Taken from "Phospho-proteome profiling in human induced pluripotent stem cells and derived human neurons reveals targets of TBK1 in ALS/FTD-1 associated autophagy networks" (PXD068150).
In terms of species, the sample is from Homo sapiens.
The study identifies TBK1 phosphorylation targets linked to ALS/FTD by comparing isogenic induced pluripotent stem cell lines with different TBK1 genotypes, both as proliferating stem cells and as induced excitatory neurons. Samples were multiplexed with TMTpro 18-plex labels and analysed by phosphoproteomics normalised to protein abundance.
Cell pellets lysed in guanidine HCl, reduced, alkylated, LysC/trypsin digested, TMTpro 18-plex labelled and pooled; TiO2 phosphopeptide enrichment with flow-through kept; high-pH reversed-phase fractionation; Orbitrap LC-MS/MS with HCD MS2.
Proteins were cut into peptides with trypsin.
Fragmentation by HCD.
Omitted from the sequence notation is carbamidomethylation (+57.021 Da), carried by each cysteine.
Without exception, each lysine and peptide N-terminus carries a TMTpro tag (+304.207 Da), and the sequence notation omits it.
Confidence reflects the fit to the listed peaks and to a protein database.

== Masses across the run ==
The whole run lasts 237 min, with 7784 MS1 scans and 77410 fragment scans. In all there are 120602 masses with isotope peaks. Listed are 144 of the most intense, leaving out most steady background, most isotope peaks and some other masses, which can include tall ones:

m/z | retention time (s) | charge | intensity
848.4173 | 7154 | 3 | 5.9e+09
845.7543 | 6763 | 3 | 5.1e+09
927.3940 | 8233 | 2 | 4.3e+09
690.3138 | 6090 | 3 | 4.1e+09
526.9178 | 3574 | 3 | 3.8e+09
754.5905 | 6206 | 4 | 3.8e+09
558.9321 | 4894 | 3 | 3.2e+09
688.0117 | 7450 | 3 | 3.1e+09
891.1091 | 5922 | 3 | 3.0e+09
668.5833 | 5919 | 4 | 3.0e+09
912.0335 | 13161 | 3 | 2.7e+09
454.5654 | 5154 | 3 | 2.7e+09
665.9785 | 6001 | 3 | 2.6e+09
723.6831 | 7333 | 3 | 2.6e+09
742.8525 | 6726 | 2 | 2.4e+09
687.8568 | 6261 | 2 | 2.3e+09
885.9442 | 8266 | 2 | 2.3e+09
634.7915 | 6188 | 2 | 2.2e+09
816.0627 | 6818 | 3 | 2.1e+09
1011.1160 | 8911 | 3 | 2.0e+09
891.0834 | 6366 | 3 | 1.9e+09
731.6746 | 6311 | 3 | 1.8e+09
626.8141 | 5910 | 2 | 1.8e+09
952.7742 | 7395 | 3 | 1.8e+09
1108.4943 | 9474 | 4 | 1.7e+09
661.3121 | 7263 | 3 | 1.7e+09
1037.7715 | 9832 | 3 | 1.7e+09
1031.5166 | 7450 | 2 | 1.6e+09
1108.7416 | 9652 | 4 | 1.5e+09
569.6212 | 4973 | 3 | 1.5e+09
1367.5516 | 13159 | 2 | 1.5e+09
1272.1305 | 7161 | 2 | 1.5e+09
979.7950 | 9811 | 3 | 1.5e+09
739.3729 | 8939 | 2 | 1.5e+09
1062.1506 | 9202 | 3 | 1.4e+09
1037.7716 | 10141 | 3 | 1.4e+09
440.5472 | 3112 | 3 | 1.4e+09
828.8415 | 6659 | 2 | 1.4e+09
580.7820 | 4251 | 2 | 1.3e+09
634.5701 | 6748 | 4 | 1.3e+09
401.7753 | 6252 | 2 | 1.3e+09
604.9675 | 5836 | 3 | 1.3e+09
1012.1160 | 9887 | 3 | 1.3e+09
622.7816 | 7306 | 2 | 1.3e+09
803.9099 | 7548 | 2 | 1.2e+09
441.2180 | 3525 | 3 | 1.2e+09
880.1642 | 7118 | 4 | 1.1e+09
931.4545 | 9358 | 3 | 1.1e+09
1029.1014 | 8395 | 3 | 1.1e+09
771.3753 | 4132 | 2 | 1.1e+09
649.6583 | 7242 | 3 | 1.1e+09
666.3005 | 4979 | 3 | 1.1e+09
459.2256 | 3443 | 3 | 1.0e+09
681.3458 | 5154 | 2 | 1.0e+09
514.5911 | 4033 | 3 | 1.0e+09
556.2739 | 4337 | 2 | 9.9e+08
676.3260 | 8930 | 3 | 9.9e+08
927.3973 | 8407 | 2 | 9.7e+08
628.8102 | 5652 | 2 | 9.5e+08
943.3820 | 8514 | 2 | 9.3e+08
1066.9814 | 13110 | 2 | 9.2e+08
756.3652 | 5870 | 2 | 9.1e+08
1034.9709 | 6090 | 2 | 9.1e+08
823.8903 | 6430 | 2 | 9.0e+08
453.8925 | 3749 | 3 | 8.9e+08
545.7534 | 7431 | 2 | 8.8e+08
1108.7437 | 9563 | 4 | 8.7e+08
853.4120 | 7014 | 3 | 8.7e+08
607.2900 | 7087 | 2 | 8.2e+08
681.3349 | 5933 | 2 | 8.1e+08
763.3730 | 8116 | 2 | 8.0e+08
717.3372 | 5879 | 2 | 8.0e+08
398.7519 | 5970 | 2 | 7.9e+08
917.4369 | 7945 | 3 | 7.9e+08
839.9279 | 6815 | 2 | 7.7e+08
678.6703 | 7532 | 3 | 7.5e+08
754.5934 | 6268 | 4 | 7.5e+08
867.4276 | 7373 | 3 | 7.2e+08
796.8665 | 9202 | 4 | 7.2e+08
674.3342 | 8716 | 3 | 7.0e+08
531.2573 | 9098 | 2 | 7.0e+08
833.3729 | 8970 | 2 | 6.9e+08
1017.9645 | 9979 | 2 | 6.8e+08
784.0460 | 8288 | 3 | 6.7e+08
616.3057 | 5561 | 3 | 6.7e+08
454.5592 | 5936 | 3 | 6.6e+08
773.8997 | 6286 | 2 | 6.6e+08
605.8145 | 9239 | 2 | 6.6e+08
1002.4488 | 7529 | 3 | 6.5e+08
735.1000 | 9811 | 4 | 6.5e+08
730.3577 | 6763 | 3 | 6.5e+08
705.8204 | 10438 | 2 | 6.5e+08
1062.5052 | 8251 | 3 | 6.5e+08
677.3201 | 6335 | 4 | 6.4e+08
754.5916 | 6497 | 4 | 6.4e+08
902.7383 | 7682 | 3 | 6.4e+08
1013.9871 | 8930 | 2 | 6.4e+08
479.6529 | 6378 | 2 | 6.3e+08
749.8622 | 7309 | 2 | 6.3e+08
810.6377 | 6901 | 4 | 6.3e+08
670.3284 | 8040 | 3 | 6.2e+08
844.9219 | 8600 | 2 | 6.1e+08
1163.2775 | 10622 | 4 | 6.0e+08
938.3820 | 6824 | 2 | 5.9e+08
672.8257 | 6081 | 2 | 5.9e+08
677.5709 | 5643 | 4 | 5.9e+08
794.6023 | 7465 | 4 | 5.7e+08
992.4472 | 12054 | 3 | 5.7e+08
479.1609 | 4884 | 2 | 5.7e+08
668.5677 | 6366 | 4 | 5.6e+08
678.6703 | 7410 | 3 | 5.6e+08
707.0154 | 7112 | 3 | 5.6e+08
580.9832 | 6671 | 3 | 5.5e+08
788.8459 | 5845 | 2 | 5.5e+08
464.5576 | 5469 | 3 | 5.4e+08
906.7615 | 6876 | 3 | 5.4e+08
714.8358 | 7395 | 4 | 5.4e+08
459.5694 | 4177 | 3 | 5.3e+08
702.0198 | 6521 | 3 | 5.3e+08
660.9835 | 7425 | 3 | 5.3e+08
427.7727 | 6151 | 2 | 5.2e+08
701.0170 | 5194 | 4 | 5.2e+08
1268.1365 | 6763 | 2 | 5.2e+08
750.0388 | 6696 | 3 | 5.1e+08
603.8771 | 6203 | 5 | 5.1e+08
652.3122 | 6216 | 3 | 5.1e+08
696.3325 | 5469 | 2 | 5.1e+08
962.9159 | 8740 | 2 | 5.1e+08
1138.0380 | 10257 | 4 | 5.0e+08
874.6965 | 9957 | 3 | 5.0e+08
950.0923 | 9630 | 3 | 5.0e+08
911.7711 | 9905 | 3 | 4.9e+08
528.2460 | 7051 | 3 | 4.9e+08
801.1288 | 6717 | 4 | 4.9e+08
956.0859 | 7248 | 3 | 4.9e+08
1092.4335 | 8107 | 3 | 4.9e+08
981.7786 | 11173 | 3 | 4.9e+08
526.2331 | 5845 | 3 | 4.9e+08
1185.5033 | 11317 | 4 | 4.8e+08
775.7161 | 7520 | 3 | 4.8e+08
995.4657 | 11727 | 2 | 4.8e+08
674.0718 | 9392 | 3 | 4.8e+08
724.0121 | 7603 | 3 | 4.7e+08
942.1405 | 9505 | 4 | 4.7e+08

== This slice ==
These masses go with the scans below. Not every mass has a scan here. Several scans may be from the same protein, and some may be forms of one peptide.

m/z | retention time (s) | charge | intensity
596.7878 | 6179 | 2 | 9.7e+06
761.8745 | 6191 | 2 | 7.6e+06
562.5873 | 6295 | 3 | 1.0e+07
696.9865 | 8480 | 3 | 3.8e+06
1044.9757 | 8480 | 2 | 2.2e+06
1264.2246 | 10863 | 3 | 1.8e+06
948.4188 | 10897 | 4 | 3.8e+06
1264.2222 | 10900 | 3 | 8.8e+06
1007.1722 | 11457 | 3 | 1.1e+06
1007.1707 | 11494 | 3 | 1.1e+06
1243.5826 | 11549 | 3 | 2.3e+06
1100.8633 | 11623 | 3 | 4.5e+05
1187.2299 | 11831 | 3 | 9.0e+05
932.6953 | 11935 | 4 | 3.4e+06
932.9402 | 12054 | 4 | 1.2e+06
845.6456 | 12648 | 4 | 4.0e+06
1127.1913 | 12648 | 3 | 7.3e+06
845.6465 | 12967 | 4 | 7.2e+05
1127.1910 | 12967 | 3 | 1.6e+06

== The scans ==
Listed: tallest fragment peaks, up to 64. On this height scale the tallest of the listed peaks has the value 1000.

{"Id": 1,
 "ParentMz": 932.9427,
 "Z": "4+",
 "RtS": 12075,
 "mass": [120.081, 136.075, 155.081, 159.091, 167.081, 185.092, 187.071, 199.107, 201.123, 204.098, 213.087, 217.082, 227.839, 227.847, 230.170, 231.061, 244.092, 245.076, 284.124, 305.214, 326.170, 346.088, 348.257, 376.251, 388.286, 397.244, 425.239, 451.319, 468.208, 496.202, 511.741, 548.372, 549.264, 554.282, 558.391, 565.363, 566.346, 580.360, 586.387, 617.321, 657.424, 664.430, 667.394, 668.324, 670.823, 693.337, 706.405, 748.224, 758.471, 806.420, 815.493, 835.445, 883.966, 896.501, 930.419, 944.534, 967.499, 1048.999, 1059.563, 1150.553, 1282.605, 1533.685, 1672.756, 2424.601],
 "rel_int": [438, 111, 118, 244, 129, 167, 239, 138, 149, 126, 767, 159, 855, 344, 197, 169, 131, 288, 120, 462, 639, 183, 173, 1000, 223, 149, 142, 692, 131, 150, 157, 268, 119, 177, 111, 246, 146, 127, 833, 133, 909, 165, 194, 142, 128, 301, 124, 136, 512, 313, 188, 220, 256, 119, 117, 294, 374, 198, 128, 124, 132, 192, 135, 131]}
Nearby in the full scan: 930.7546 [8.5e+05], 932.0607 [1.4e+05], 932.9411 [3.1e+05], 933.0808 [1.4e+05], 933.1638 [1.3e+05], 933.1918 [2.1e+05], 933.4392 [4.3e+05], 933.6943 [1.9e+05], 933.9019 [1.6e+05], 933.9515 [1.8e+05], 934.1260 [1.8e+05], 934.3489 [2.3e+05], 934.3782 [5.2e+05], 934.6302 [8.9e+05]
Marked peaks:
Imm-F	120.081
y2-NH3	187.071
y2	204.098
whole tag	305.214
internal EVP	326.170
internal DDD	346.088
a1	348.257
b1	376.251
internal VPDL	425.239
internal PDLVE	554.282
a3	558.391
b3	586.387
b4	657.424
internal PDLVEN	668.324
internal ASKN[+0.9840]	706.405
b5	758.471
b6	815.493
b7	944.534
y6	967.499
y16^2	1048.999
b8	1059.563
y8-NH3	1150.553
y9	1282.605
b12	1533.685
y12	1672.756
Peptide call: APLATGEDDDDEVPDLVENFDEASKN[+0.9840]EAN
ID confidence: moderate
Not ruled out: APLATGEDDDDEVPDLVENFDEASKNEAN[+0.9840] - very weak

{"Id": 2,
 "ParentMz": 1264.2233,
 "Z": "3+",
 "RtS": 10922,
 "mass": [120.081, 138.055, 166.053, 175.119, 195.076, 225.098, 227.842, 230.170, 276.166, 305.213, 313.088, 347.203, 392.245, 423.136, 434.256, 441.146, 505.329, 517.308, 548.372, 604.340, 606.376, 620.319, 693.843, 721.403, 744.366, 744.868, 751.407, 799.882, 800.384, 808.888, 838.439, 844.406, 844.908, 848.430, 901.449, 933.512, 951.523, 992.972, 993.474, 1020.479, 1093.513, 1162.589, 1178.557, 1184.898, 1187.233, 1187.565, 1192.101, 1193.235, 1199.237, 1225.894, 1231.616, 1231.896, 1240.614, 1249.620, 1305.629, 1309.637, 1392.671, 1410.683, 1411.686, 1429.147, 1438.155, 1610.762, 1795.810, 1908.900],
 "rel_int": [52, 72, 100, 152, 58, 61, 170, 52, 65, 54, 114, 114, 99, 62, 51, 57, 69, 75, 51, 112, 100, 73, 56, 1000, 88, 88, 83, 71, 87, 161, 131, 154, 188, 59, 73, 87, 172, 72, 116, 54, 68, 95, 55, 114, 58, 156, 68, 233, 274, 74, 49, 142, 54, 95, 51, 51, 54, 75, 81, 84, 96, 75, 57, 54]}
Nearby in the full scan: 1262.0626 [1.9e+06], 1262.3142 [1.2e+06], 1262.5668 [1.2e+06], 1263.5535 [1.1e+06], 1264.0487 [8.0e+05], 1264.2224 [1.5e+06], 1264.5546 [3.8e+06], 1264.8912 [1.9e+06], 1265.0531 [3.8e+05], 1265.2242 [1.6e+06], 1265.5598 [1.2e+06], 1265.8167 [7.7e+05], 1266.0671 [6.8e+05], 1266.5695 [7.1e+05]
Marked peaks:
Imm-F	120.081
y1	175.119
internal SH	225.098
y2	276.166
whole tag	305.213
y3	347.203
b1	392.245
b2	505.329
y5	517.308
y6	604.340
b3	606.376
b10^2	693.843
b4	721.403
b11^2	744.366
b11^2 13C	744.868
y7	751.407
b12-H2O^2	799.882
b12-H2O^2 13C	800.384
b12^2	808.888
y8	838.439
b13^2	844.406
b13^2 13C	844.908
y9-H2O	933.512
y9	951.523
b16-H3PO4^2	992.972
b16-H3PO4^2 13C	993.474
b8	1162.589
b9-H2O	1231.616
y12	1240.614
b9	1249.620
y13-H3PO4	1309.637
y14-H3PO4	1410.683
y14-H3PO4 13C	1411.686
y16-H3PO4	1610.762
Peptide call: SLTDPSQESHTEAIS[+79.9663]DAETS[+79.9663]SSDISFSGIATR
ID confidence: moderate
Not ruled out: SLTDPSQESHTEAIS[+79.9663]DAETSSS[+79.9663]DISFSGIATR - very weak

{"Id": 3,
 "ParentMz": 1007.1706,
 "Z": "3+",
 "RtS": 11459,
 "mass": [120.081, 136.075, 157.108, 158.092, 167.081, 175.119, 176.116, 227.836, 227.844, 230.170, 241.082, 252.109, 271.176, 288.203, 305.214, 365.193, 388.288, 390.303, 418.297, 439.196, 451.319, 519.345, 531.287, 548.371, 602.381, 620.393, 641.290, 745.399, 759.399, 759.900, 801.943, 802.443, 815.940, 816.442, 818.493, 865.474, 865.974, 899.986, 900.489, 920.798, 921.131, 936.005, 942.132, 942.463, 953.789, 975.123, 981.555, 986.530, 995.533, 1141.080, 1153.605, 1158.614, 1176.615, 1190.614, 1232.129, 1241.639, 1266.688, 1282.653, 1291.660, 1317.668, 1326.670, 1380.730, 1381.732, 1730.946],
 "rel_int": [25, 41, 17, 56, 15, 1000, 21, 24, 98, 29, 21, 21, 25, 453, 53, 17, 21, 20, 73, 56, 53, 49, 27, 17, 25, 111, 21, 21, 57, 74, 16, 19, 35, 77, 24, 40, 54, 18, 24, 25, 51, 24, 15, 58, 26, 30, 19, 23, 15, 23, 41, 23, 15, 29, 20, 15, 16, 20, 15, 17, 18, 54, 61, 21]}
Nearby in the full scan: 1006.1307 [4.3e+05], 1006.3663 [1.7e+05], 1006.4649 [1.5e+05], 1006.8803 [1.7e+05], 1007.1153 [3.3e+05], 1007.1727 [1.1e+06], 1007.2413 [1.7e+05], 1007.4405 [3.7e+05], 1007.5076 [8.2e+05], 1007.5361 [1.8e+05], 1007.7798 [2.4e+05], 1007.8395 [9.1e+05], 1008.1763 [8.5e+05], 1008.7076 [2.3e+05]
Marked peaks:
Imm-Y	136.075
y1-H2O	157.108
y1-NH3	158.092
y1	175.119
internal NH	252.109
y2-NH3	271.176
y2	288.203
whole tag	305.214
internal LNH	365.193
a1	390.303
b1	418.297
b2	519.345
b3-H2O	602.381
b3	620.393
b11^2	759.399
b11^2 13C	759.900
y8-H2O	802.443
b12^2	815.940
b5	818.493
b13^2	865.474
b13^2 13C	865.974
b14-H3PO4^2	899.986
b14-H3PO4^2 13C	900.489
b6	981.555
b8	1153.605
b9	1266.688
y13-H3PO4	1291.660
b23-H3PO4^2	1317.668
b10	1380.730
b10 13C	1381.732
Peptide call: LTTPTYGDLNHLVS[+79.9663]ATMSGVTTSLR
ID confidence: weak
Not ruled out: LTTPTYGDLNHLVSATMS[+79.9663]GVTTSLR - very weak; LTTPTYGDLNHLVSATMSGVT[+79.9663]TSLR - very weak; LTTPTYGDLNHLVSATMSGVTTS[+79.9663]LR - very weak

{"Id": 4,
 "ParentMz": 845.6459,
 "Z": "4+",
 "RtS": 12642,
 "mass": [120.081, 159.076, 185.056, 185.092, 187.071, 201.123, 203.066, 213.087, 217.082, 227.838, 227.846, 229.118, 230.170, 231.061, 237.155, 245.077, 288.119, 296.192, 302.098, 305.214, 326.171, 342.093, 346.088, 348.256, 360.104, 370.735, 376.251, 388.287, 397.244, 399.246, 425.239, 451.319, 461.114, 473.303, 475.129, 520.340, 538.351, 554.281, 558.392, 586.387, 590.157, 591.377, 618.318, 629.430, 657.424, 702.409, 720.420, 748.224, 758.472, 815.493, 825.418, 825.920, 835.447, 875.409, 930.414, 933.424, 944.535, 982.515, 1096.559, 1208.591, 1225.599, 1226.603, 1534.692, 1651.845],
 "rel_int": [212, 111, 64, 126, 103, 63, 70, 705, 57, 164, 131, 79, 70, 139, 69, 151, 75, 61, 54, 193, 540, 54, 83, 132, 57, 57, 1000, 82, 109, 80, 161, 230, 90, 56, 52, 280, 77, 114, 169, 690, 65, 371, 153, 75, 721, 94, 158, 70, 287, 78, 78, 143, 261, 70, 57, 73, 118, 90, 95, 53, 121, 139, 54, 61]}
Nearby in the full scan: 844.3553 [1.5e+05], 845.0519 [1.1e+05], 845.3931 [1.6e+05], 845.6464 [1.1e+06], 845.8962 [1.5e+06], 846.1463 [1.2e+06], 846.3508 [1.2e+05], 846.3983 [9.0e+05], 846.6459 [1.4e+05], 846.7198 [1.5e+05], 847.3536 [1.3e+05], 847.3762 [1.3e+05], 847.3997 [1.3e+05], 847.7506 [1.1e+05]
Marked peaks:
Imm-F	120.081
internal TG	159.076
internal PD-CO	185.092
internal GE	187.071
internal EV-CO	201.123
internal DD-CO	203.066
internal PD	213.087
internal ED-CO	217.082
internal EV	229.118
internal DD	231.061
internal ED	245.077
internal TGE	288.119
y3-H3PO4^2	296.192
internal GED	302.098
whole tag	305.214
internal EVP	326.171
internal EDD-H2O	342.093
internal DDD	346.088
a1	348.256
internal EDD	360.104
b1	376.251
internal VPDL	425.239
y1	451.319
internal DDDD	461.114
b2	473.303
internal EDDD	475.129
y2-H3PO4	520.340
internal PDLVE	554.281
a3	558.392
b3	586.387
y3-H3PO4	591.377
y2	618.318
a4	629.430
b4	657.424
y4-H3PO4	720.420
b5	758.472
b6	815.493
y12-H3PO4^2	825.418
y12-H3PO4^2 13C	825.920
y5-H3PO4	835.447
y5	933.424
b7	944.535
y6-H3PO4	982.515
y7-H3PO4	1096.559
y8-H3PO4	1225.599
y8-H3PO4 13C	1226.603
Peptide call: APLATGEDDDDEVPDLVENFDEAS[+79.9663]K
ID confidence: very strong
Not ruled out: -

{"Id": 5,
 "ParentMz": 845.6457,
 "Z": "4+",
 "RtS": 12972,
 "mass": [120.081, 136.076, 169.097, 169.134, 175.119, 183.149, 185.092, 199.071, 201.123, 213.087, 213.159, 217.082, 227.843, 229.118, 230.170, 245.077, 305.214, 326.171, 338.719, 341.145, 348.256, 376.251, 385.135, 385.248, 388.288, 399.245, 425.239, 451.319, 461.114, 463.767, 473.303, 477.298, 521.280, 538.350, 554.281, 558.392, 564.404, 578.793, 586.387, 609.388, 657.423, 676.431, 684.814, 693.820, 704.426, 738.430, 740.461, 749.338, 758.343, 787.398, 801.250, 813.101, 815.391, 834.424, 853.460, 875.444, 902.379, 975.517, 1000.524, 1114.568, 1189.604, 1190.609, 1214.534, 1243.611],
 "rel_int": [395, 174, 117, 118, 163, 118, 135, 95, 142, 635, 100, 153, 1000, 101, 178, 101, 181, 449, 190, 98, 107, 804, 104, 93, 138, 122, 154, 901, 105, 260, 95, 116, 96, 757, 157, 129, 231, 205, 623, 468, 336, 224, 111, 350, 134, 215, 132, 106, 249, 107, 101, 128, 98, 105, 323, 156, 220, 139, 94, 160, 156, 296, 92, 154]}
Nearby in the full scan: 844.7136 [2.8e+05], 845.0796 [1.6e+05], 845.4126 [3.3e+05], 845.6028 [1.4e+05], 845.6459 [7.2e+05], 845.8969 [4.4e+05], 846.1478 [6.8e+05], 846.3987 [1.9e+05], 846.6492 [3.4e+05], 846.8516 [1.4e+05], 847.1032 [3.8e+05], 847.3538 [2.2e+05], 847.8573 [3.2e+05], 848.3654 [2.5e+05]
Same precursor as scan 4, but 6 min later. A modification may sit on another residue here, which would move the fragments between the two sites. Shared peaks include that scan's b1, b2, b3, b4 and y1.
Marked peaks:
Imm-F	120.081
internal PD-CO	185.092
internal EV-CO	201.123
internal PD	213.087
internal LV	213.159
internal ED-CO	217.082
internal EV	229.118
internal ED	245.077
whole tag	305.214
internal EVP	326.171
a1	348.256
b1	376.251
internal VPDL	425.239
y1	451.319
internal DDDD	461.114
b2	473.303
y2	538.350
internal PDLVE	554.281
a3	558.392
b3	586.387
y3	609.388
b4	657.423
y4	738.430
b5-H3PO4	740.461
y12^2	834.424
y5	853.460
y13-NH3^2	875.444
y6	1000.524
y7	1114.568
y8	1243.611
Peptide call: APLAT[+79.9663]GEDDDDEVPDLVENFDEASK
ID confidence: very strong
Not ruled out: -

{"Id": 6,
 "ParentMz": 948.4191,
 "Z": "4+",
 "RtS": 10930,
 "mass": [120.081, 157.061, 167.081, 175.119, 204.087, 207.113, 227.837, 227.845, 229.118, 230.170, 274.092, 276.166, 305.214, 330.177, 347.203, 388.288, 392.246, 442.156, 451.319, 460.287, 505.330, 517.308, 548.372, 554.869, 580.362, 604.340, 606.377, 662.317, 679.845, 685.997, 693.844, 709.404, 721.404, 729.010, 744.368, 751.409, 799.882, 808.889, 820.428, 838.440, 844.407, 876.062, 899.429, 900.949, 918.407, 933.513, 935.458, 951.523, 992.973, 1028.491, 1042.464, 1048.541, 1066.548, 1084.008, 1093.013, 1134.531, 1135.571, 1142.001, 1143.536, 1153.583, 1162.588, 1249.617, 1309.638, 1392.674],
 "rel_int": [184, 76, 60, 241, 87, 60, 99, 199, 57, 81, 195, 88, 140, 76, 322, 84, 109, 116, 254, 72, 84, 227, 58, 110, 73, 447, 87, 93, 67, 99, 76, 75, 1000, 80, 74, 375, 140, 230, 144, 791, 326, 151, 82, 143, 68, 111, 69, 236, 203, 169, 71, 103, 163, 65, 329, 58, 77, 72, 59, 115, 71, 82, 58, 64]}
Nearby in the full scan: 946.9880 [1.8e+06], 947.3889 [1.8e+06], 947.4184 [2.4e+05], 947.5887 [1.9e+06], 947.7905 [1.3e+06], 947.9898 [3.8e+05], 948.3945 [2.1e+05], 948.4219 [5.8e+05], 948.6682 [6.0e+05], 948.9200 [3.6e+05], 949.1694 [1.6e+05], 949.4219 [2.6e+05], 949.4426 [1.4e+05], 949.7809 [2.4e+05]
Marked peaks:
Imm-F	120.081
y1	175.119
internal DI	229.118
y2	276.166
whole tag	305.214
y3-NH3	330.177
y3	347.203
b1	392.246
y4	460.287
b2	505.330
y5	517.308
y6	604.340
b3	606.377
b10^2	693.844
b4	721.404
b11^2	744.368
y7	751.409
b12-H2O^2	799.882
b12^2	808.889
y8-H2O	820.428
y8	838.440
b13^2	844.407
b14^2	900.949
y9-H2O	933.513
b15-H3PO4^2	935.458
y9	951.523
b16-H3PO4^2	992.973
b17-H3PO4^2	1028.491
y10-H2O	1048.541
y10	1066.548
b18-H3PO4^2	1093.013
y11-H2O	1135.571
b18^2	1142.001
b19-H3PO4^2	1143.536
y11	1153.583
b8	1162.588
b9	1249.617
y13-H3PO4	1309.638
Peptide call: SLTDPSQESHTEAIS[+79.9663]DAETSS[+79.9663]SDISFSGIATR
ID confidence: weak
Not ruled out: SLTDPSQESHTEAIS[+79.9663]DAETSSS[+79.9663]DISFSGIATR - very weak; SLTDPSQESHTEAIS[+79.9663]DAETS[+79.9663]SSDISFSGIATR - very weak

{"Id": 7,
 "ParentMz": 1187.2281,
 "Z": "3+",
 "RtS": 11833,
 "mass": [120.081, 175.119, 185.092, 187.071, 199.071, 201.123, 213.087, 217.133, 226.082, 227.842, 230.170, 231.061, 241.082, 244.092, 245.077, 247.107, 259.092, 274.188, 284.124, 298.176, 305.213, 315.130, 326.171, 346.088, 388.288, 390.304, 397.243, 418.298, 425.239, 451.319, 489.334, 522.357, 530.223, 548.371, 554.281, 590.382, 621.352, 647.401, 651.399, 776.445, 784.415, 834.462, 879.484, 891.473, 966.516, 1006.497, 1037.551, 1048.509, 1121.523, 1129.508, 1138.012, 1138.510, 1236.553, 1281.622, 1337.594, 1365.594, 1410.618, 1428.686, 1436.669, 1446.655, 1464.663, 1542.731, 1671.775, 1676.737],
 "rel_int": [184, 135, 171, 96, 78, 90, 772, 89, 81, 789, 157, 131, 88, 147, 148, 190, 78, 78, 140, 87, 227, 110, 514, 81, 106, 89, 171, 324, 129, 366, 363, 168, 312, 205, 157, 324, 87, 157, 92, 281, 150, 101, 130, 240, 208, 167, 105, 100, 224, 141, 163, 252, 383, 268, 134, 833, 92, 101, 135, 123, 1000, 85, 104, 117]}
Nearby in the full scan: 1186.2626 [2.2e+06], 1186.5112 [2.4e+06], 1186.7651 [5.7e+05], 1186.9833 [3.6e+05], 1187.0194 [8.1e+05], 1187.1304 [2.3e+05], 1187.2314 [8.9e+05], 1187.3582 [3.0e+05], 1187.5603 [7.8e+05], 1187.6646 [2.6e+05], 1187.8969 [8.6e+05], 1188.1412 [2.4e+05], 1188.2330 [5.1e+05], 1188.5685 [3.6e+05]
Marked peaks:
Imm-F	120.081
internal PD-CO	185.092
y2-NH3	187.071
internal PD	213.087
internal EN-H2O	226.082
internal DD	231.061
internal EN	244.092
internal ED	245.077
whole tag	305.213
y3-H2O	315.130
internal EVP	326.171
internal DDD	346.088
a1	390.304
b1	418.298
internal VPDL	425.239
b2	489.334
internal PDLVE	554.281
b3	590.382
b4	647.401
b5	776.445
y5	879.484
b6	891.473
y6	966.516
b7	1006.497
y7	1037.551
y16^2	1048.509
b8	1121.523
b9	1236.553
y9	1281.622
a10	1337.594
b10	1365.594
y10	1428.686
a11	1436.669
b11-H2O	1446.655
b11	1464.663
y11	1542.731
y12	1671.775
b13	1676.737
Peptide call: LATGEDDDDEVPDLVENFDEASKNEAN
ID confidence: very strong
Not ruled out: -

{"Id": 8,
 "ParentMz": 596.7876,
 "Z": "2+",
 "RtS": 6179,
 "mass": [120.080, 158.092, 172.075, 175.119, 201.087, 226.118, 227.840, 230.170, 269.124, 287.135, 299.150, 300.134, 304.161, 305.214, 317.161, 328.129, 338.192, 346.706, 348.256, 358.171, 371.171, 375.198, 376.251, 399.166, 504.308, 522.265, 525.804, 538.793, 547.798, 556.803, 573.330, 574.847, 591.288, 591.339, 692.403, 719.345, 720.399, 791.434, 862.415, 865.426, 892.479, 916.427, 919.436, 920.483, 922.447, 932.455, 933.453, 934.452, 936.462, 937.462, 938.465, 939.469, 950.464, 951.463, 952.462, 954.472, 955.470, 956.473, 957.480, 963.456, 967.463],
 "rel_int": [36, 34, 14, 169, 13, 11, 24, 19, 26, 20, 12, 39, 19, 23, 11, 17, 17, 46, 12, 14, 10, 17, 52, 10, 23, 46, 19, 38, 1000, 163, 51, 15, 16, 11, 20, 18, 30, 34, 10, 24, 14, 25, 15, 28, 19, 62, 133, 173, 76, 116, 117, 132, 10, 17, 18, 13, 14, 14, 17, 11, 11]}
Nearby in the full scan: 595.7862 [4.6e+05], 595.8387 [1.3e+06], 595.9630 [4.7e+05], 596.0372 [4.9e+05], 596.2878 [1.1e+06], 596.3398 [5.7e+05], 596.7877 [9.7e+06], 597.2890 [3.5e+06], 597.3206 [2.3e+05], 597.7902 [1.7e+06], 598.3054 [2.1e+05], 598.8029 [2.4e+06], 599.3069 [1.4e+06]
Marked peaks:
Imm-F	120.080
y1-NH3	158.092
y1	175.119
internal AE	201.087
y2-NH3	287.135
y2	304.161
whole tag	305.214
a1	348.256
y3-NH3	358.171
y3	375.198
b1	376.251
b2	504.308
y4	522.265
precursor-H3PO4^2	547.798
b3-H3PO4	573.330
y5-H3PO4	591.288
y6-H3PO4	719.345
b4-H3PO4	720.399
b5-H3PO4	791.434
b6-H3PO4	920.483
Peptide call: AQS[+79.9663]FAER
ID confidence: very strong
Not ruled out: -

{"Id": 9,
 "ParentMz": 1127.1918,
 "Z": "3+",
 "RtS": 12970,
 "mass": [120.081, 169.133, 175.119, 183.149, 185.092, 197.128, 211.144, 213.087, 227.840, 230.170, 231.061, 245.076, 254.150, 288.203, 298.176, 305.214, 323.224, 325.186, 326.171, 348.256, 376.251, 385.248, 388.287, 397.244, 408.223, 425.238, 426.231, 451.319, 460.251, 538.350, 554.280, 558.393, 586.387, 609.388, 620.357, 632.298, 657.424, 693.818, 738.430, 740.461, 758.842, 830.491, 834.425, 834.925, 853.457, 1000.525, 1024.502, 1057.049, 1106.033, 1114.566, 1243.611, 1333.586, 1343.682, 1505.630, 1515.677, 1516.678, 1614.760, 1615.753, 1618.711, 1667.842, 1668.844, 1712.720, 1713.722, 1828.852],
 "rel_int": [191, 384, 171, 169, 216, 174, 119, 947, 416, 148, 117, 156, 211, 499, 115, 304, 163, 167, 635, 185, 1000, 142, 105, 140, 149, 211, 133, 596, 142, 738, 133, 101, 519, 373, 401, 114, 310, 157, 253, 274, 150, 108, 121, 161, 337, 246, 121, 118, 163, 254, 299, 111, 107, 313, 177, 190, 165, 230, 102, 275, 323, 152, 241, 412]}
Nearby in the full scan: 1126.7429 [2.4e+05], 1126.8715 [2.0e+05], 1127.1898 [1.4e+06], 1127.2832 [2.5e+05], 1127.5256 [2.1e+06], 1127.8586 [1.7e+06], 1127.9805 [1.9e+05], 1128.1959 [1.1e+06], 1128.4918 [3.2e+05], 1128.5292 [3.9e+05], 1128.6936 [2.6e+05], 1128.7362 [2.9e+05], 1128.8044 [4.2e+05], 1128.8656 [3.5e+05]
The same neutral mass as scan 5, in a different charge state and at about the same time. Recurring here: that scan's y2, y3, y4, y5, y6, y7, y8 and y12^2.
Marked peaks:
Imm-F	120.081
internal VP-CO	169.133
internal PL-CO	183.149
internal PD-CO	185.092
internal VP	197.128
internal PL	211.144
internal PD	213.087
internal DD	231.061
internal ED	245.076
whole tag	305.214
internal EVP	326.171
a1	348.256
b1	376.251
internal VPDL	425.238
y1	451.319
y2	538.350
internal PDLVE	554.280
a3	558.393
b3	586.387
y3	609.388
b4	657.424
y4	738.430
b5-H3PO4	740.461
y12^2	834.425
y12^2 13C	834.925
y5	853.457
y6	1000.525
b7	1024.502
y7	1114.566
y8	1243.611
b12-H3PO4	1515.677
b12-H3PO4 13C	1516.678
y12	1667.842
y12 13C	1668.844
b13	1712.720
b13 13C	1713.722
Peptide call: APLAT[+79.9663]GEDDDDEVPDLVENFDEASK
ID confidence: very strong
Not ruled out: -

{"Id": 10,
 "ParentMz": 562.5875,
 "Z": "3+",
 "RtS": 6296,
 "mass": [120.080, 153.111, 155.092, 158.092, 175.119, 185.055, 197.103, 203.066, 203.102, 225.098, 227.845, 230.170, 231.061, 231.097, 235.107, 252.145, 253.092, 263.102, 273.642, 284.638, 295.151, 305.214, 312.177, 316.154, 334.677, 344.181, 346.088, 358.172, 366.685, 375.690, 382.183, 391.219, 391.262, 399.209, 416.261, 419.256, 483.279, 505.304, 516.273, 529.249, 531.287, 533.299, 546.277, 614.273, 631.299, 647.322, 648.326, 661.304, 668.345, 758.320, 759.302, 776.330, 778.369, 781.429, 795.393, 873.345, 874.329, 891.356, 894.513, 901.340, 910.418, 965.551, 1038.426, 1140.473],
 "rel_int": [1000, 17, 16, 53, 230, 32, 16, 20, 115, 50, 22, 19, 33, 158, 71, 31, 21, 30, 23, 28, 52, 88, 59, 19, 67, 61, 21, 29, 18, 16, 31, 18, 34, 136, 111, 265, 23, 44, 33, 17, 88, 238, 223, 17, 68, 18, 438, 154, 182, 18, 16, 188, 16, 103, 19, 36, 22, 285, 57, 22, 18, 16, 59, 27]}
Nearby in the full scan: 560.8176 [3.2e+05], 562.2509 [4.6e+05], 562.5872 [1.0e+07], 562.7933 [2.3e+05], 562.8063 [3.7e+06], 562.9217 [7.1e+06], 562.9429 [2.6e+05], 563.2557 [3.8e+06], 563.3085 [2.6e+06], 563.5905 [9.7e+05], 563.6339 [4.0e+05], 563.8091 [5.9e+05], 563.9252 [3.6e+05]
Marked peaks:
Imm-F	120.080
y1-NH3	158.092
y1	175.119
internal SH-CO	197.103
internal DD-CO	203.066
internal SH	225.098
internal DD	231.061
internal FS	235.107
internal DF	263.102
y4^2	273.642
y2-NH3	295.151
whole tag	305.214
y2	312.177
internal DDD	346.088
y3-NH3	382.183
a1	391.262
y3	399.209
b1	419.256
a2	505.304
b2-NH3	516.273
y4-NH3	529.249
b2	533.299
y4	546.277
b3-NH3	631.299
b3	648.326
y5	661.304
y6-H2O	758.320
y6-NH3	759.302
y6	776.330
b4-NH3	778.369
b4	795.393
y7-H2O	873.345
y7-NH3	874.329
y7	891.356
b5	910.418
y8	1038.426
b7	1140.473
Peptide call: NNDFDDDFSHR
ID confidence: very strong
Not ruled out: -

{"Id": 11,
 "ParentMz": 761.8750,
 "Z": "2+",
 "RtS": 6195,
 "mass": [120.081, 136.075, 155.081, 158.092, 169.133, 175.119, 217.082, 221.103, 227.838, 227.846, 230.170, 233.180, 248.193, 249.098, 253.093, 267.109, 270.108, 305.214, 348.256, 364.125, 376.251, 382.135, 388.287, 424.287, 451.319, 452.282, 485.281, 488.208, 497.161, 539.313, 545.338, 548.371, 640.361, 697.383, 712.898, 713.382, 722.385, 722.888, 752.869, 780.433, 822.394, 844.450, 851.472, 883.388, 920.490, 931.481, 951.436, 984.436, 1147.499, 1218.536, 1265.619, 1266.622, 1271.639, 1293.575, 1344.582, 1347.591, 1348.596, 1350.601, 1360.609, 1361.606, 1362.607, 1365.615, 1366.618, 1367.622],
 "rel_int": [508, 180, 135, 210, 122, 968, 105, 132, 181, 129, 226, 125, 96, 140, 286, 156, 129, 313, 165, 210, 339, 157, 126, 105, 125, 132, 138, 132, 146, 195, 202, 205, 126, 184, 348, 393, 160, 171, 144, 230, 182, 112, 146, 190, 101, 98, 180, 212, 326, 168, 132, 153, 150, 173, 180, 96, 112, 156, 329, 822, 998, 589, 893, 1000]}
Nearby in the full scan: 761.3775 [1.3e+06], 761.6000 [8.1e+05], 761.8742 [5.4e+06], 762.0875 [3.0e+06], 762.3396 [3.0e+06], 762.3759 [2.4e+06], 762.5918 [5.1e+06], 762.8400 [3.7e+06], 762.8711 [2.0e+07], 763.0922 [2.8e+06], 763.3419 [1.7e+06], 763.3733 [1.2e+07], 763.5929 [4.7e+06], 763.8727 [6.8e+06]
Marked peaks:
Imm-F	120.081
Imm-Y	136.075
y1-NH3	158.092
y1	175.119
whole tag	305.214
a1	348.256
b1	376.251
y4-NH3	488.208
b2	539.313
b3	640.361
b4	697.383
precursor-H2O^2	752.869
b5	844.450
y8	883.388
b6	931.481
y9	984.436
y10	1147.499
Peptide call: AYTGFSSNSER
ID confidence: very strong
Not ruled out: -

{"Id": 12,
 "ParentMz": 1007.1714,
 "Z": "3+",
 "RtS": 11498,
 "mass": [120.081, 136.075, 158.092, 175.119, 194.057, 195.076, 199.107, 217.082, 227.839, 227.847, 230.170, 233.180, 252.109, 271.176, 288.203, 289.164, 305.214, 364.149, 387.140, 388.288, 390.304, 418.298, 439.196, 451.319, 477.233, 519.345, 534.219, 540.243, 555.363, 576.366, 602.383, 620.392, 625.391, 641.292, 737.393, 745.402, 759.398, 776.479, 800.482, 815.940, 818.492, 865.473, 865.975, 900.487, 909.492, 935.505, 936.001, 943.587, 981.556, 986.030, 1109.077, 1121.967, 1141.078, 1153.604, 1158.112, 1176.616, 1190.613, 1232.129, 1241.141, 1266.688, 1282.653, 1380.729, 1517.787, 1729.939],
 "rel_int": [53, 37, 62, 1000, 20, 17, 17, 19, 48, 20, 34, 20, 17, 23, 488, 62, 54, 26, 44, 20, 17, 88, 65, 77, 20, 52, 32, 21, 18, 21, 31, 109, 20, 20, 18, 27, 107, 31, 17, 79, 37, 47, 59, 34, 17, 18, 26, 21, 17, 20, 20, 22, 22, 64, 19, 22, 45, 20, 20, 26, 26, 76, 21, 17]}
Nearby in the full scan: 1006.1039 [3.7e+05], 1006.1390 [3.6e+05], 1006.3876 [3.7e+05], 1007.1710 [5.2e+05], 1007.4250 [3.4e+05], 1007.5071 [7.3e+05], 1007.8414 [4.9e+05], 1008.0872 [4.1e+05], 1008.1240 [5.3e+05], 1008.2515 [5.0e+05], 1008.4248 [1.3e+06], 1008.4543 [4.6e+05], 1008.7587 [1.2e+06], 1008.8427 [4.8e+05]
Marked peaks:
Imm-Y	136.075
y1-NH3	158.092
y1	175.119
internal TP	199.107
internal NH	252.109
y2-NH3	271.176
y2	288.203
whole tag	305.214
a1	390.304
b1	418.298
b2	519.345
internal PTYGD	534.219
b3-H2O	602.383
b3	620.392
b11^2	759.398
b5-H2O	800.482
b12^2	815.940
b5	818.492
b13^2	865.473
b13^2 13C	865.975
b15-H3PO4^2	935.505
b15-H3PO4^2 13C	936.001
b6	981.556
b16-H3PO4^2	986.030
b8	1153.604
b9	1266.688
b10	1380.729
b11	1517.787
b13	1729.939
Peptide call: LTTPTYGDLNHLVS[+79.9663]ATMSGVTTSLR
ID confidence: moderate
Not ruled out: LTTPTYGDLNHLVSAT[+79.9663]MSGVTTSLR - very weak

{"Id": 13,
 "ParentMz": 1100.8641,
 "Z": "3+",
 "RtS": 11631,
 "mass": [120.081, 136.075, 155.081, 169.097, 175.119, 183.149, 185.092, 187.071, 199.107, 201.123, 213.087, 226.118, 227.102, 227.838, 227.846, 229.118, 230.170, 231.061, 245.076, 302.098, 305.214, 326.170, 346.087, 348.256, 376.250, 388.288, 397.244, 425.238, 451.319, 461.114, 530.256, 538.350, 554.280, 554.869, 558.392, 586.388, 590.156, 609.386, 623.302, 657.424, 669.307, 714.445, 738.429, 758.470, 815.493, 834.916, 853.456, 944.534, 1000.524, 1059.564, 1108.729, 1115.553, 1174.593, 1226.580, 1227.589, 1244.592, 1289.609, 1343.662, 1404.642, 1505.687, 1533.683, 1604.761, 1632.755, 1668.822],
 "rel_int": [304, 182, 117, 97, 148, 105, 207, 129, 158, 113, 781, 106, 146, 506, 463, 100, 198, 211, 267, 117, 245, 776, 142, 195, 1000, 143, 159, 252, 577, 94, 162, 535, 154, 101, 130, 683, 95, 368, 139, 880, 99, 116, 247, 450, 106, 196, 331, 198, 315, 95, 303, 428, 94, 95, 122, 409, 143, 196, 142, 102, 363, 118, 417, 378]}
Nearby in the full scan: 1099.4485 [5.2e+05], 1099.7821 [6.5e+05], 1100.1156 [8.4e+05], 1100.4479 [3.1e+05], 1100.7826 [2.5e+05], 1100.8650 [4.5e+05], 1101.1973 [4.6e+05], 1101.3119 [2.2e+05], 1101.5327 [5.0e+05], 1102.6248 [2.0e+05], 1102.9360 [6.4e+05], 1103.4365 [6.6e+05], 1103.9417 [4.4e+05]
Compared with scan 9, the neutral mass is about 78.98 Da lighter. Recurring here: that scan's b3, b4, y1, y2, y3, y4, y5 and y6.
Marked peaks:
Imm-F	120.081
internal PD-CO	185.092
internal GE	187.071
internal EV-CO	201.123
internal PD	213.087
internal EV	229.118
internal DD	231.061
internal ED	245.076
internal GED	302.098
whole tag	305.214
internal EVP	326.170
internal DDD	346.087
a1	348.256
b1	376.250
internal VPDL	425.238
y1	451.319
internal DDDD	461.114
y2	538.350
internal PDLVE	554.280
a3	558.392
b3	586.388
y3	609.386
b4	657.424
internal PDLVEN[+0.9840]	669.307
y4	738.429
b5	758.470
b6	815.493
y12^2	834.916
y5	853.456
b7	944.534
y6	1000.524
b8	1059.564
y7	1115.553
b9	1174.593
y8-H2O	1226.580
y8-H2O 13C	1227.589
y8	1244.592
b10	1289.609
y9	1343.662
b11	1404.642
a12	1505.687
b12	1533.683
a13	1604.761
b13	1632.755
y12	1668.822
Peptide call: APLATGEDDDDEVPDLVEN[+0.9840]FDEASK
ID confidence: very strong
Not ruled out: -

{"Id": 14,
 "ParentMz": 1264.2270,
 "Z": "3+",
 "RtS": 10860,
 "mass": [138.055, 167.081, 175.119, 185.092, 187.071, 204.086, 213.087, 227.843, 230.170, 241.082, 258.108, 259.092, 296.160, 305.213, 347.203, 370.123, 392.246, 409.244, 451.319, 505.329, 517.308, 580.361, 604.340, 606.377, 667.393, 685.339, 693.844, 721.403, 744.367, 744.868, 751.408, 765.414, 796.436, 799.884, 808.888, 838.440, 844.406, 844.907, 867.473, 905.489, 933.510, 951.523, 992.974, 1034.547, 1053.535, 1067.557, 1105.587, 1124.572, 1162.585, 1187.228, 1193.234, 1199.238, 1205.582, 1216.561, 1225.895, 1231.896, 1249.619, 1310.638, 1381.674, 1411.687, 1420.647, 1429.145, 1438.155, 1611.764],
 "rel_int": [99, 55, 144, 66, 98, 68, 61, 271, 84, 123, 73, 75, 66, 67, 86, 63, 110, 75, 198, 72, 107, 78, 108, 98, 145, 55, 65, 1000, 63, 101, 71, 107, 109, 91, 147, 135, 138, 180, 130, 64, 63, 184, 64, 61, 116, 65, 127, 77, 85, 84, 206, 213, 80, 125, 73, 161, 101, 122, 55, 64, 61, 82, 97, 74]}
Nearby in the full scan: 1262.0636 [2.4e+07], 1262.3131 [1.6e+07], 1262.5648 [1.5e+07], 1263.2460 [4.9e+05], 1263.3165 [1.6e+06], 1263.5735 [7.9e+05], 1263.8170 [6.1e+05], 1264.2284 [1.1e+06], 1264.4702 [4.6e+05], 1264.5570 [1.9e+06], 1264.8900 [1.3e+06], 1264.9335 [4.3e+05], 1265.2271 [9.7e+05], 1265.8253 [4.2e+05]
Marked peaks:
internal PS-H2O	167.081
y1	175.119
internal PS	185.092
internal DA	187.071
internal DP	213.087
internal QE	258.108
whole tag	305.213
y3	347.203
b1	392.246
b2	505.329
y5	517.308
y6	604.340
b3	606.377
b10^2	693.844
b4	721.403
b11^2	744.367
b11^2 13C	744.868
y7	751.408
b12-H2O^2	799.884
b12^2	808.888
y8	838.440
b13^2	844.406
b13^2 13C	844.907
b6	905.489
y9-H2O	933.510
y9	951.523
b16-H3PO4^2	992.974
b8	1162.585
b9	1249.619
Peptide call: SLTDPSQESHTEAIS[+79.9663]DAETS[+79.9663]SSDISFSGIATR
ID confidence: very weak
Not ruled out: SLTDPSQESHTEAIS[+79.9663]DAETSSS[+79.9663]DISFSGIATR - very weak; SLTDPSQESHTEAIS[+79.9663]DAETSS[+79.9663]SDISFSGIATR - very weak; SLTDPSQESHTEAIS[+79.9663]DAET[+79.9663]SSSDISFSGIATR - very weak

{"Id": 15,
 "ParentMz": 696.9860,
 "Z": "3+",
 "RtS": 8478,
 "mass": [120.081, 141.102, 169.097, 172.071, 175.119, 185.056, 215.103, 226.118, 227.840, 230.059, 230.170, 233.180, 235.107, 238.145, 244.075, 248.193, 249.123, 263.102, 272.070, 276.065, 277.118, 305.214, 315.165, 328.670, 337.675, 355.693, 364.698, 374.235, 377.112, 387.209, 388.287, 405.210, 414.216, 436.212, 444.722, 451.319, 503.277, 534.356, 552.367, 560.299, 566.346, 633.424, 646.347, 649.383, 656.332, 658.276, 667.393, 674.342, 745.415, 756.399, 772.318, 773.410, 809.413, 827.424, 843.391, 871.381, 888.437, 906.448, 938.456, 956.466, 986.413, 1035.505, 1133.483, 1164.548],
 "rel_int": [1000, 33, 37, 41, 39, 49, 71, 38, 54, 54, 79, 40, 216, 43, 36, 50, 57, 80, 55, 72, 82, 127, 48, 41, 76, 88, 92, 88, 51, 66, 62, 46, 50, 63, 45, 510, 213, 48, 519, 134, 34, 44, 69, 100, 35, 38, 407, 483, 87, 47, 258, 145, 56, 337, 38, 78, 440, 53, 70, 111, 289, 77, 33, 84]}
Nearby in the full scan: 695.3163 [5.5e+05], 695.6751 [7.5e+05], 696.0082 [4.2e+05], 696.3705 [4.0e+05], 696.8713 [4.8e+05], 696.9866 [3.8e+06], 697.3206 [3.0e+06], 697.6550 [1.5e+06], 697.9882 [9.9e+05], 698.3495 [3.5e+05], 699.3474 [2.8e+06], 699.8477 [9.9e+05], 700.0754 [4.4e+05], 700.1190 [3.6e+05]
Marked peaks:
Imm-F	120.081
internal GN	172.071
internal VD	215.103
internal DF-CO	235.107
internal FE-CO	249.123
internal DF	263.102
internal CD	276.065
internal FE	277.118
whole tag	305.214
internal CDT	377.112
y4-H2O^2	405.210
y4^2	414.216
y1	451.319
b2-H3PO4	503.277
y2-H2O	534.356
y2	552.367
b3-H3PO4	560.299
y3-H2O	649.383
b3	658.276
y3	667.393
b4-H3PO4	674.342
b4	772.318
b5-H3PO4	773.410
y4-H2O	809.413
y4	827.424
a5	843.391
b5	871.381
b6-H3PO4	888.437
y5-H2O	938.456
y5	956.466
b6	986.413
b7-H3PO4	1035.505
b7	1133.483
b8-H3PO4	1164.548
Peptide call: S[+79.9663]EGNVDFECDTK
ID confidence: very strong
Not ruled out: -

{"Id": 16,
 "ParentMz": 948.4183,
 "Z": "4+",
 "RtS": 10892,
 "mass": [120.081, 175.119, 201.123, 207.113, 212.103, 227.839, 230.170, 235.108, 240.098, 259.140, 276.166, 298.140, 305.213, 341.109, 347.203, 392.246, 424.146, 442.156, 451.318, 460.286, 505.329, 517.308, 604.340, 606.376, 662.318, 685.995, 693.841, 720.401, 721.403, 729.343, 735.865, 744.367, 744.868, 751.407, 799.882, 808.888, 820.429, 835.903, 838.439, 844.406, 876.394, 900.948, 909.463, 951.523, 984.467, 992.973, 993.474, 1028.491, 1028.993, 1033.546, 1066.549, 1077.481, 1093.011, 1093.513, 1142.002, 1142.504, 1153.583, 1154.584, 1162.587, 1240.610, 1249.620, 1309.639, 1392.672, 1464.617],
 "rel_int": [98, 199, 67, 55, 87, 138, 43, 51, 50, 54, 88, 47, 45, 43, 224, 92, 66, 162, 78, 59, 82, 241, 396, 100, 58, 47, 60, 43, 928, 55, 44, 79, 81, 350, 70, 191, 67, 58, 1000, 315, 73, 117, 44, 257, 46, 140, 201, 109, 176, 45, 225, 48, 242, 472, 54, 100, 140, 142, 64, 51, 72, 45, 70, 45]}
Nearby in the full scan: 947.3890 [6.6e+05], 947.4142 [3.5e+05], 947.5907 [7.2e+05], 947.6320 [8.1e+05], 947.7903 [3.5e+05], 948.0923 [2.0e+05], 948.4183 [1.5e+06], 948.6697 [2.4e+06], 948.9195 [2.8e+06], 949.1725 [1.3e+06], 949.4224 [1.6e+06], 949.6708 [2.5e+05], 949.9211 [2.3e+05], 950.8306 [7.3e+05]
Marked peaks:
Imm-F	120.081
y1	175.119
internal IS	201.123
internal SF-CO	207.113
internal SF	235.108
y2-NH3	259.140
y2	276.166
whole tag	305.213
y3	347.203
b1	392.246
y4	460.286
b2	505.329
y5	517.308
y6	604.340
b3	606.376
b10^2	693.841
b4	721.403
b11^2	744.367
b11^2 13C	744.868
y7	751.407
b12-H2O^2	799.882
b12^2	808.888
y8-H2O	820.429
y8	838.439
b13^2	844.406
b14^2	900.948
y9	951.523
b16-H3PO4^2	992.973
b16-H3PO4^2 13C	993.474
b17-H3PO4^2	1028.491
b17-H3PO4^2 13C	1028.993
b7	1033.546
y10	1066.549
b17^2	1077.481
b18-H3PO4^2	1093.011
b18-H3PO4^2 13C	1093.513
b18^2	1142.002
b18^2 13C	1142.504
y11	1153.583
y11 13C	1154.584
b8	1162.587
y12	1240.610
b9	1249.620
y13-H3PO4	1309.639
Peptide call: SLTDPSQESHTEAIS[+79.9663]DAETS[+79.9663]SSDISFSGIATR
ID confidence: moderate
Not ruled out: SLTDPSQESHTEAIS[+79.9663]DAETSS[+79.9663]SDISFSGIATR - very weak; SLTDPSQESHTEAIS[+79.9663]DAET[+79.9663]SSSDISFSGIATR - very weak

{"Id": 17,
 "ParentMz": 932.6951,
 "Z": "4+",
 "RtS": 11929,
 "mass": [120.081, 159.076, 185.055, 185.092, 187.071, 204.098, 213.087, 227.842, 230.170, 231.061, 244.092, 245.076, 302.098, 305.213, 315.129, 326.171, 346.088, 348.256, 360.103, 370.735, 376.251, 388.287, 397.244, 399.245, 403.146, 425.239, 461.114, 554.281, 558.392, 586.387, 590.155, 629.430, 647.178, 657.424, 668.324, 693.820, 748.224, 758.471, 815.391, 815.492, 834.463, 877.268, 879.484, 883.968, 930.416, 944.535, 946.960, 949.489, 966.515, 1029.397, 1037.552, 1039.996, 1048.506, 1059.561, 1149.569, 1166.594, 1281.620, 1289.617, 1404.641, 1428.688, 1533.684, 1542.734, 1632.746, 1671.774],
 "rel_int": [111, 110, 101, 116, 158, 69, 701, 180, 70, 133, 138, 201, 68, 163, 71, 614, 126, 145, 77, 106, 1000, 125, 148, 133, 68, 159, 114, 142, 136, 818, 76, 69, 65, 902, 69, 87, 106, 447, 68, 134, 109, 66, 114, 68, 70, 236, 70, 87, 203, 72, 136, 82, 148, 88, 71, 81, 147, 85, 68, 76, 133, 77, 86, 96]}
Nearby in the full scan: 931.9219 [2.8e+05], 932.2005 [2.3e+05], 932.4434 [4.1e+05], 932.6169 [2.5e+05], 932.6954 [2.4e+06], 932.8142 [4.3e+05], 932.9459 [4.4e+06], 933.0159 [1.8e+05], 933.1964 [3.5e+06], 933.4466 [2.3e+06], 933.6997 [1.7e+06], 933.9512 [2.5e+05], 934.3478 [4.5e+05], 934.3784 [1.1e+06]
Relative to scan 7, this peptide measures about 168.09 Da heavier. Shared peaks include scan 7's y5, y6, y7, y9, y10, y11, y12 and y16^2. Moved by the same mass: scan 7's b1 to 586.387 (b3 here), b2 to 657.424 (b4 here), b3 to 758.471 (b5 here), b4 to 815.492 (b6 here), b5 to 944.535 (b7 here).
Marked peaks:
Imm-F	120.081
internal TG	159.076
internal PD-CO	185.092
y2-NH3	187.071
y2	204.098
internal PD	213.087
internal DD	231.061
internal EN	244.092
internal ED	245.076
internal GED	302.098
whole tag	305.213
y3-H2O	315.129
internal EVP	326.171
internal DDD	346.088
a1	348.256
internal EDD	360.103
b1	376.251
internal TGED	403.146
internal VPDL	425.239
internal DDDD	461.114
internal PDLVE	554.281
a3	558.392
b3	586.387
a4	629.430
b4	657.424
internal PDLVEN	668.324
b5	758.471
b6	815.492
y5	879.484
b7	944.535
y6-NH3	949.489
y6	966.515
y7	1037.552
y16-NH3^2	1039.996
y16^2	1048.506
b8	1059.561
y8-NH3	1149.569
y8	1166.594
y9	1281.620
b10	1289.617
b11	1404.641
y10	1428.688
b12	1533.684
y11	1542.734
b13	1632.746
y12	1671.774
Peptide call: APLATGEDDDDEVPDLVENFDEASKNEAN
ID confidence: very strong
Not ruled out: -

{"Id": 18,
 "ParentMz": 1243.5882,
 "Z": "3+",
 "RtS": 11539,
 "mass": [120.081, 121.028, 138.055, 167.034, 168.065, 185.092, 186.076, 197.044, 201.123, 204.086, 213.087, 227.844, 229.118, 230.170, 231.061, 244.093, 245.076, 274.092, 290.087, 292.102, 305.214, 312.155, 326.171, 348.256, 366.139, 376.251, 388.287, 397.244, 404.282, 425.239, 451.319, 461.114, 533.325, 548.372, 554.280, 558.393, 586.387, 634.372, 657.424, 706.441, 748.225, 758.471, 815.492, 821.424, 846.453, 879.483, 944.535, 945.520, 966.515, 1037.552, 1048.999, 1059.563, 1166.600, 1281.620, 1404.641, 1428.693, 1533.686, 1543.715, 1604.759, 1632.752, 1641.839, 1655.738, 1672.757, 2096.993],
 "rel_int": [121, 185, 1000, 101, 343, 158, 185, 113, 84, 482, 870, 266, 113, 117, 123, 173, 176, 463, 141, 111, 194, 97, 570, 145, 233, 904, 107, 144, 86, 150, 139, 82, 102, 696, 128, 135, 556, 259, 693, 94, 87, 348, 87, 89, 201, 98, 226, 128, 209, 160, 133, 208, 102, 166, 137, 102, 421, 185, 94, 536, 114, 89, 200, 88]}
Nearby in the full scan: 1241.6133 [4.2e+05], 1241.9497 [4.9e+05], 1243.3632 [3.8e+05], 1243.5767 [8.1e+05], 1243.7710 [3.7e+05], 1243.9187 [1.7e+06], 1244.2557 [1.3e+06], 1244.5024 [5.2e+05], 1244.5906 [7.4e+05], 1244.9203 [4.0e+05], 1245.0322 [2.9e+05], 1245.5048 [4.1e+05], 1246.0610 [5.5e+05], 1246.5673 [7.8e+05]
Relative to scan 17, the neutral mass is about 0.99 Da heavier. Recurring here: that scan's b12, b13, y5, y6, y7, y8, y9 and y10. Shifted by that mass, divided by the ion's charge: scan 17's y11 to 1543.715, y12 to 1672.757, y16^2 to 1048.999.
Marked peaks:
Imm-F	120.081
internal PD-CO	185.092
internal EV-CO	201.123
internal PD	213.087
internal EV	229.118
internal DD	231.061
internal NE	244.093
internal ED	245.076
whole tag	305.214
internal VPD	312.155
internal EVP	326.171
a1	348.256
b1	376.251
internal VPDL	425.239
internal DDDD	461.114
internal PDLVE	554.280
a3	558.393
b3	586.387
b4	657.424
b5	758.471
b6	815.492
y5	879.483
b7	944.535
y6	966.515
y7	1037.552
y16^2	1048.999
b8	1059.563
y8	1166.600
y9	1281.620
b11	1404.641
y10	1428.693
b12	1533.686
y11	1543.715
a13	1604.759
b13	1632.752
y12-NH3	1655.738
y12	1672.757
y16	2096.993
Peptide call: APLATGEDDDDEVPDLVEN[+0.9840]FDEASKNEAN
ID confidence: strong
Not ruled out: APLATGEDDDDEVPDLVEN[+0.9840]FDEASKNAEN - very weak

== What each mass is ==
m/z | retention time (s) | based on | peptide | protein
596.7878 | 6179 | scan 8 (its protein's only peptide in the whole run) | AQS[+79.9663]FAER | PRPSAP2 (rests on one peptide)
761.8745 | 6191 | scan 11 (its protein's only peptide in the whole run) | AYTGFSSNSER | PPM1G (rests on one peptide)
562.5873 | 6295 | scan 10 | NNDFDDDFSHR | DNTTIP2
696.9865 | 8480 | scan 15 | S[+79.9663]EGNVDFECDTK | DNTTIP2
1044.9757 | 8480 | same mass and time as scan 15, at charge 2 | S[+79.9663]EGNVDFECDTK | DNTTIP2
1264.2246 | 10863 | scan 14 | SLTDPSQESHTEAIS[+79.9663]DAETS[+79.9663]SSDISFSGIATR (site uncertain) | DNTTIP2
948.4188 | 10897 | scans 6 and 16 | SLTDPSQESHTEAIS[+79.9663]DAETS[+79.9663]SSDISFSGIATR (site uncertain) | DNTTIP2
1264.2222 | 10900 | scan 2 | SLTDPSQESHTEAIS[+79.9663]DAETS[+79.9663]SSDISFSGIATR (site uncertain) | DNTTIP2
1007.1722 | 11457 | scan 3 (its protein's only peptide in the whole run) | LTTPTYGDLNHLVS[+79.9663]ATMSGVTTSLR (only a guess) | TUBB6, if the peptide is right (rests on one peptide)
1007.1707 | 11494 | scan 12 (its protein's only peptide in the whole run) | LTTPTYGDLNHLVS[+79.9663]ATMSGVTTSLR (site uncertain) | TUBB6 (rests on one peptide)
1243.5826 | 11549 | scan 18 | APLATGEDDDDEVPDLVEN[+0.9840]FDEASKNEAN | BTF3
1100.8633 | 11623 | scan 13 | APLATGEDDDDEVPDLVEN[+0.9840]FDEASK | BTF3
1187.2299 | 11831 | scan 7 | LATGEDDDDEVPDLVENFDEASKNEAN | BTF3
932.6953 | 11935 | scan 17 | APLATGEDDDDEVPDLVENFDEASKNEAN | BTF3
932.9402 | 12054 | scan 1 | APLATGEDDDDEVPDLVENFDEASKN[+0.9840]EAN (site uncertain) | BTF3
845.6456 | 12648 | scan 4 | APLATGEDDDDEVPDLVENFDEAS[+79.9663]K | BTF3
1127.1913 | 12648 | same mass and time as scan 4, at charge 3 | APLATGEDDDDEVPDLVENFDEAS[+79.9663]K | BTF3
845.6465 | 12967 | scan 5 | APLAT[+79.9663]GEDDDDEVPDLVENFDEASK | BTF3
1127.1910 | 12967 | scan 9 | APLAT[+79.9663]GEDDDDEVPDLVENFDEASK | BTF3

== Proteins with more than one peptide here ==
- Scans 1, 4, 5, 7, 9, 13, 17 and 18: 3 peptides of Transcription factor BTF3 (BTF3, P20290). These scans cover residues 178-206 of its 206 residues.
- Scans 2, 6, 10, 14, 15 and 16: 3 peptides of Deoxynucleotidyltransferase terminal-interacting protein 2 (DNTTIP2, Q5QJE6). These scans cover residues 170-201, 262-272 and 414-425 of its 756 residues.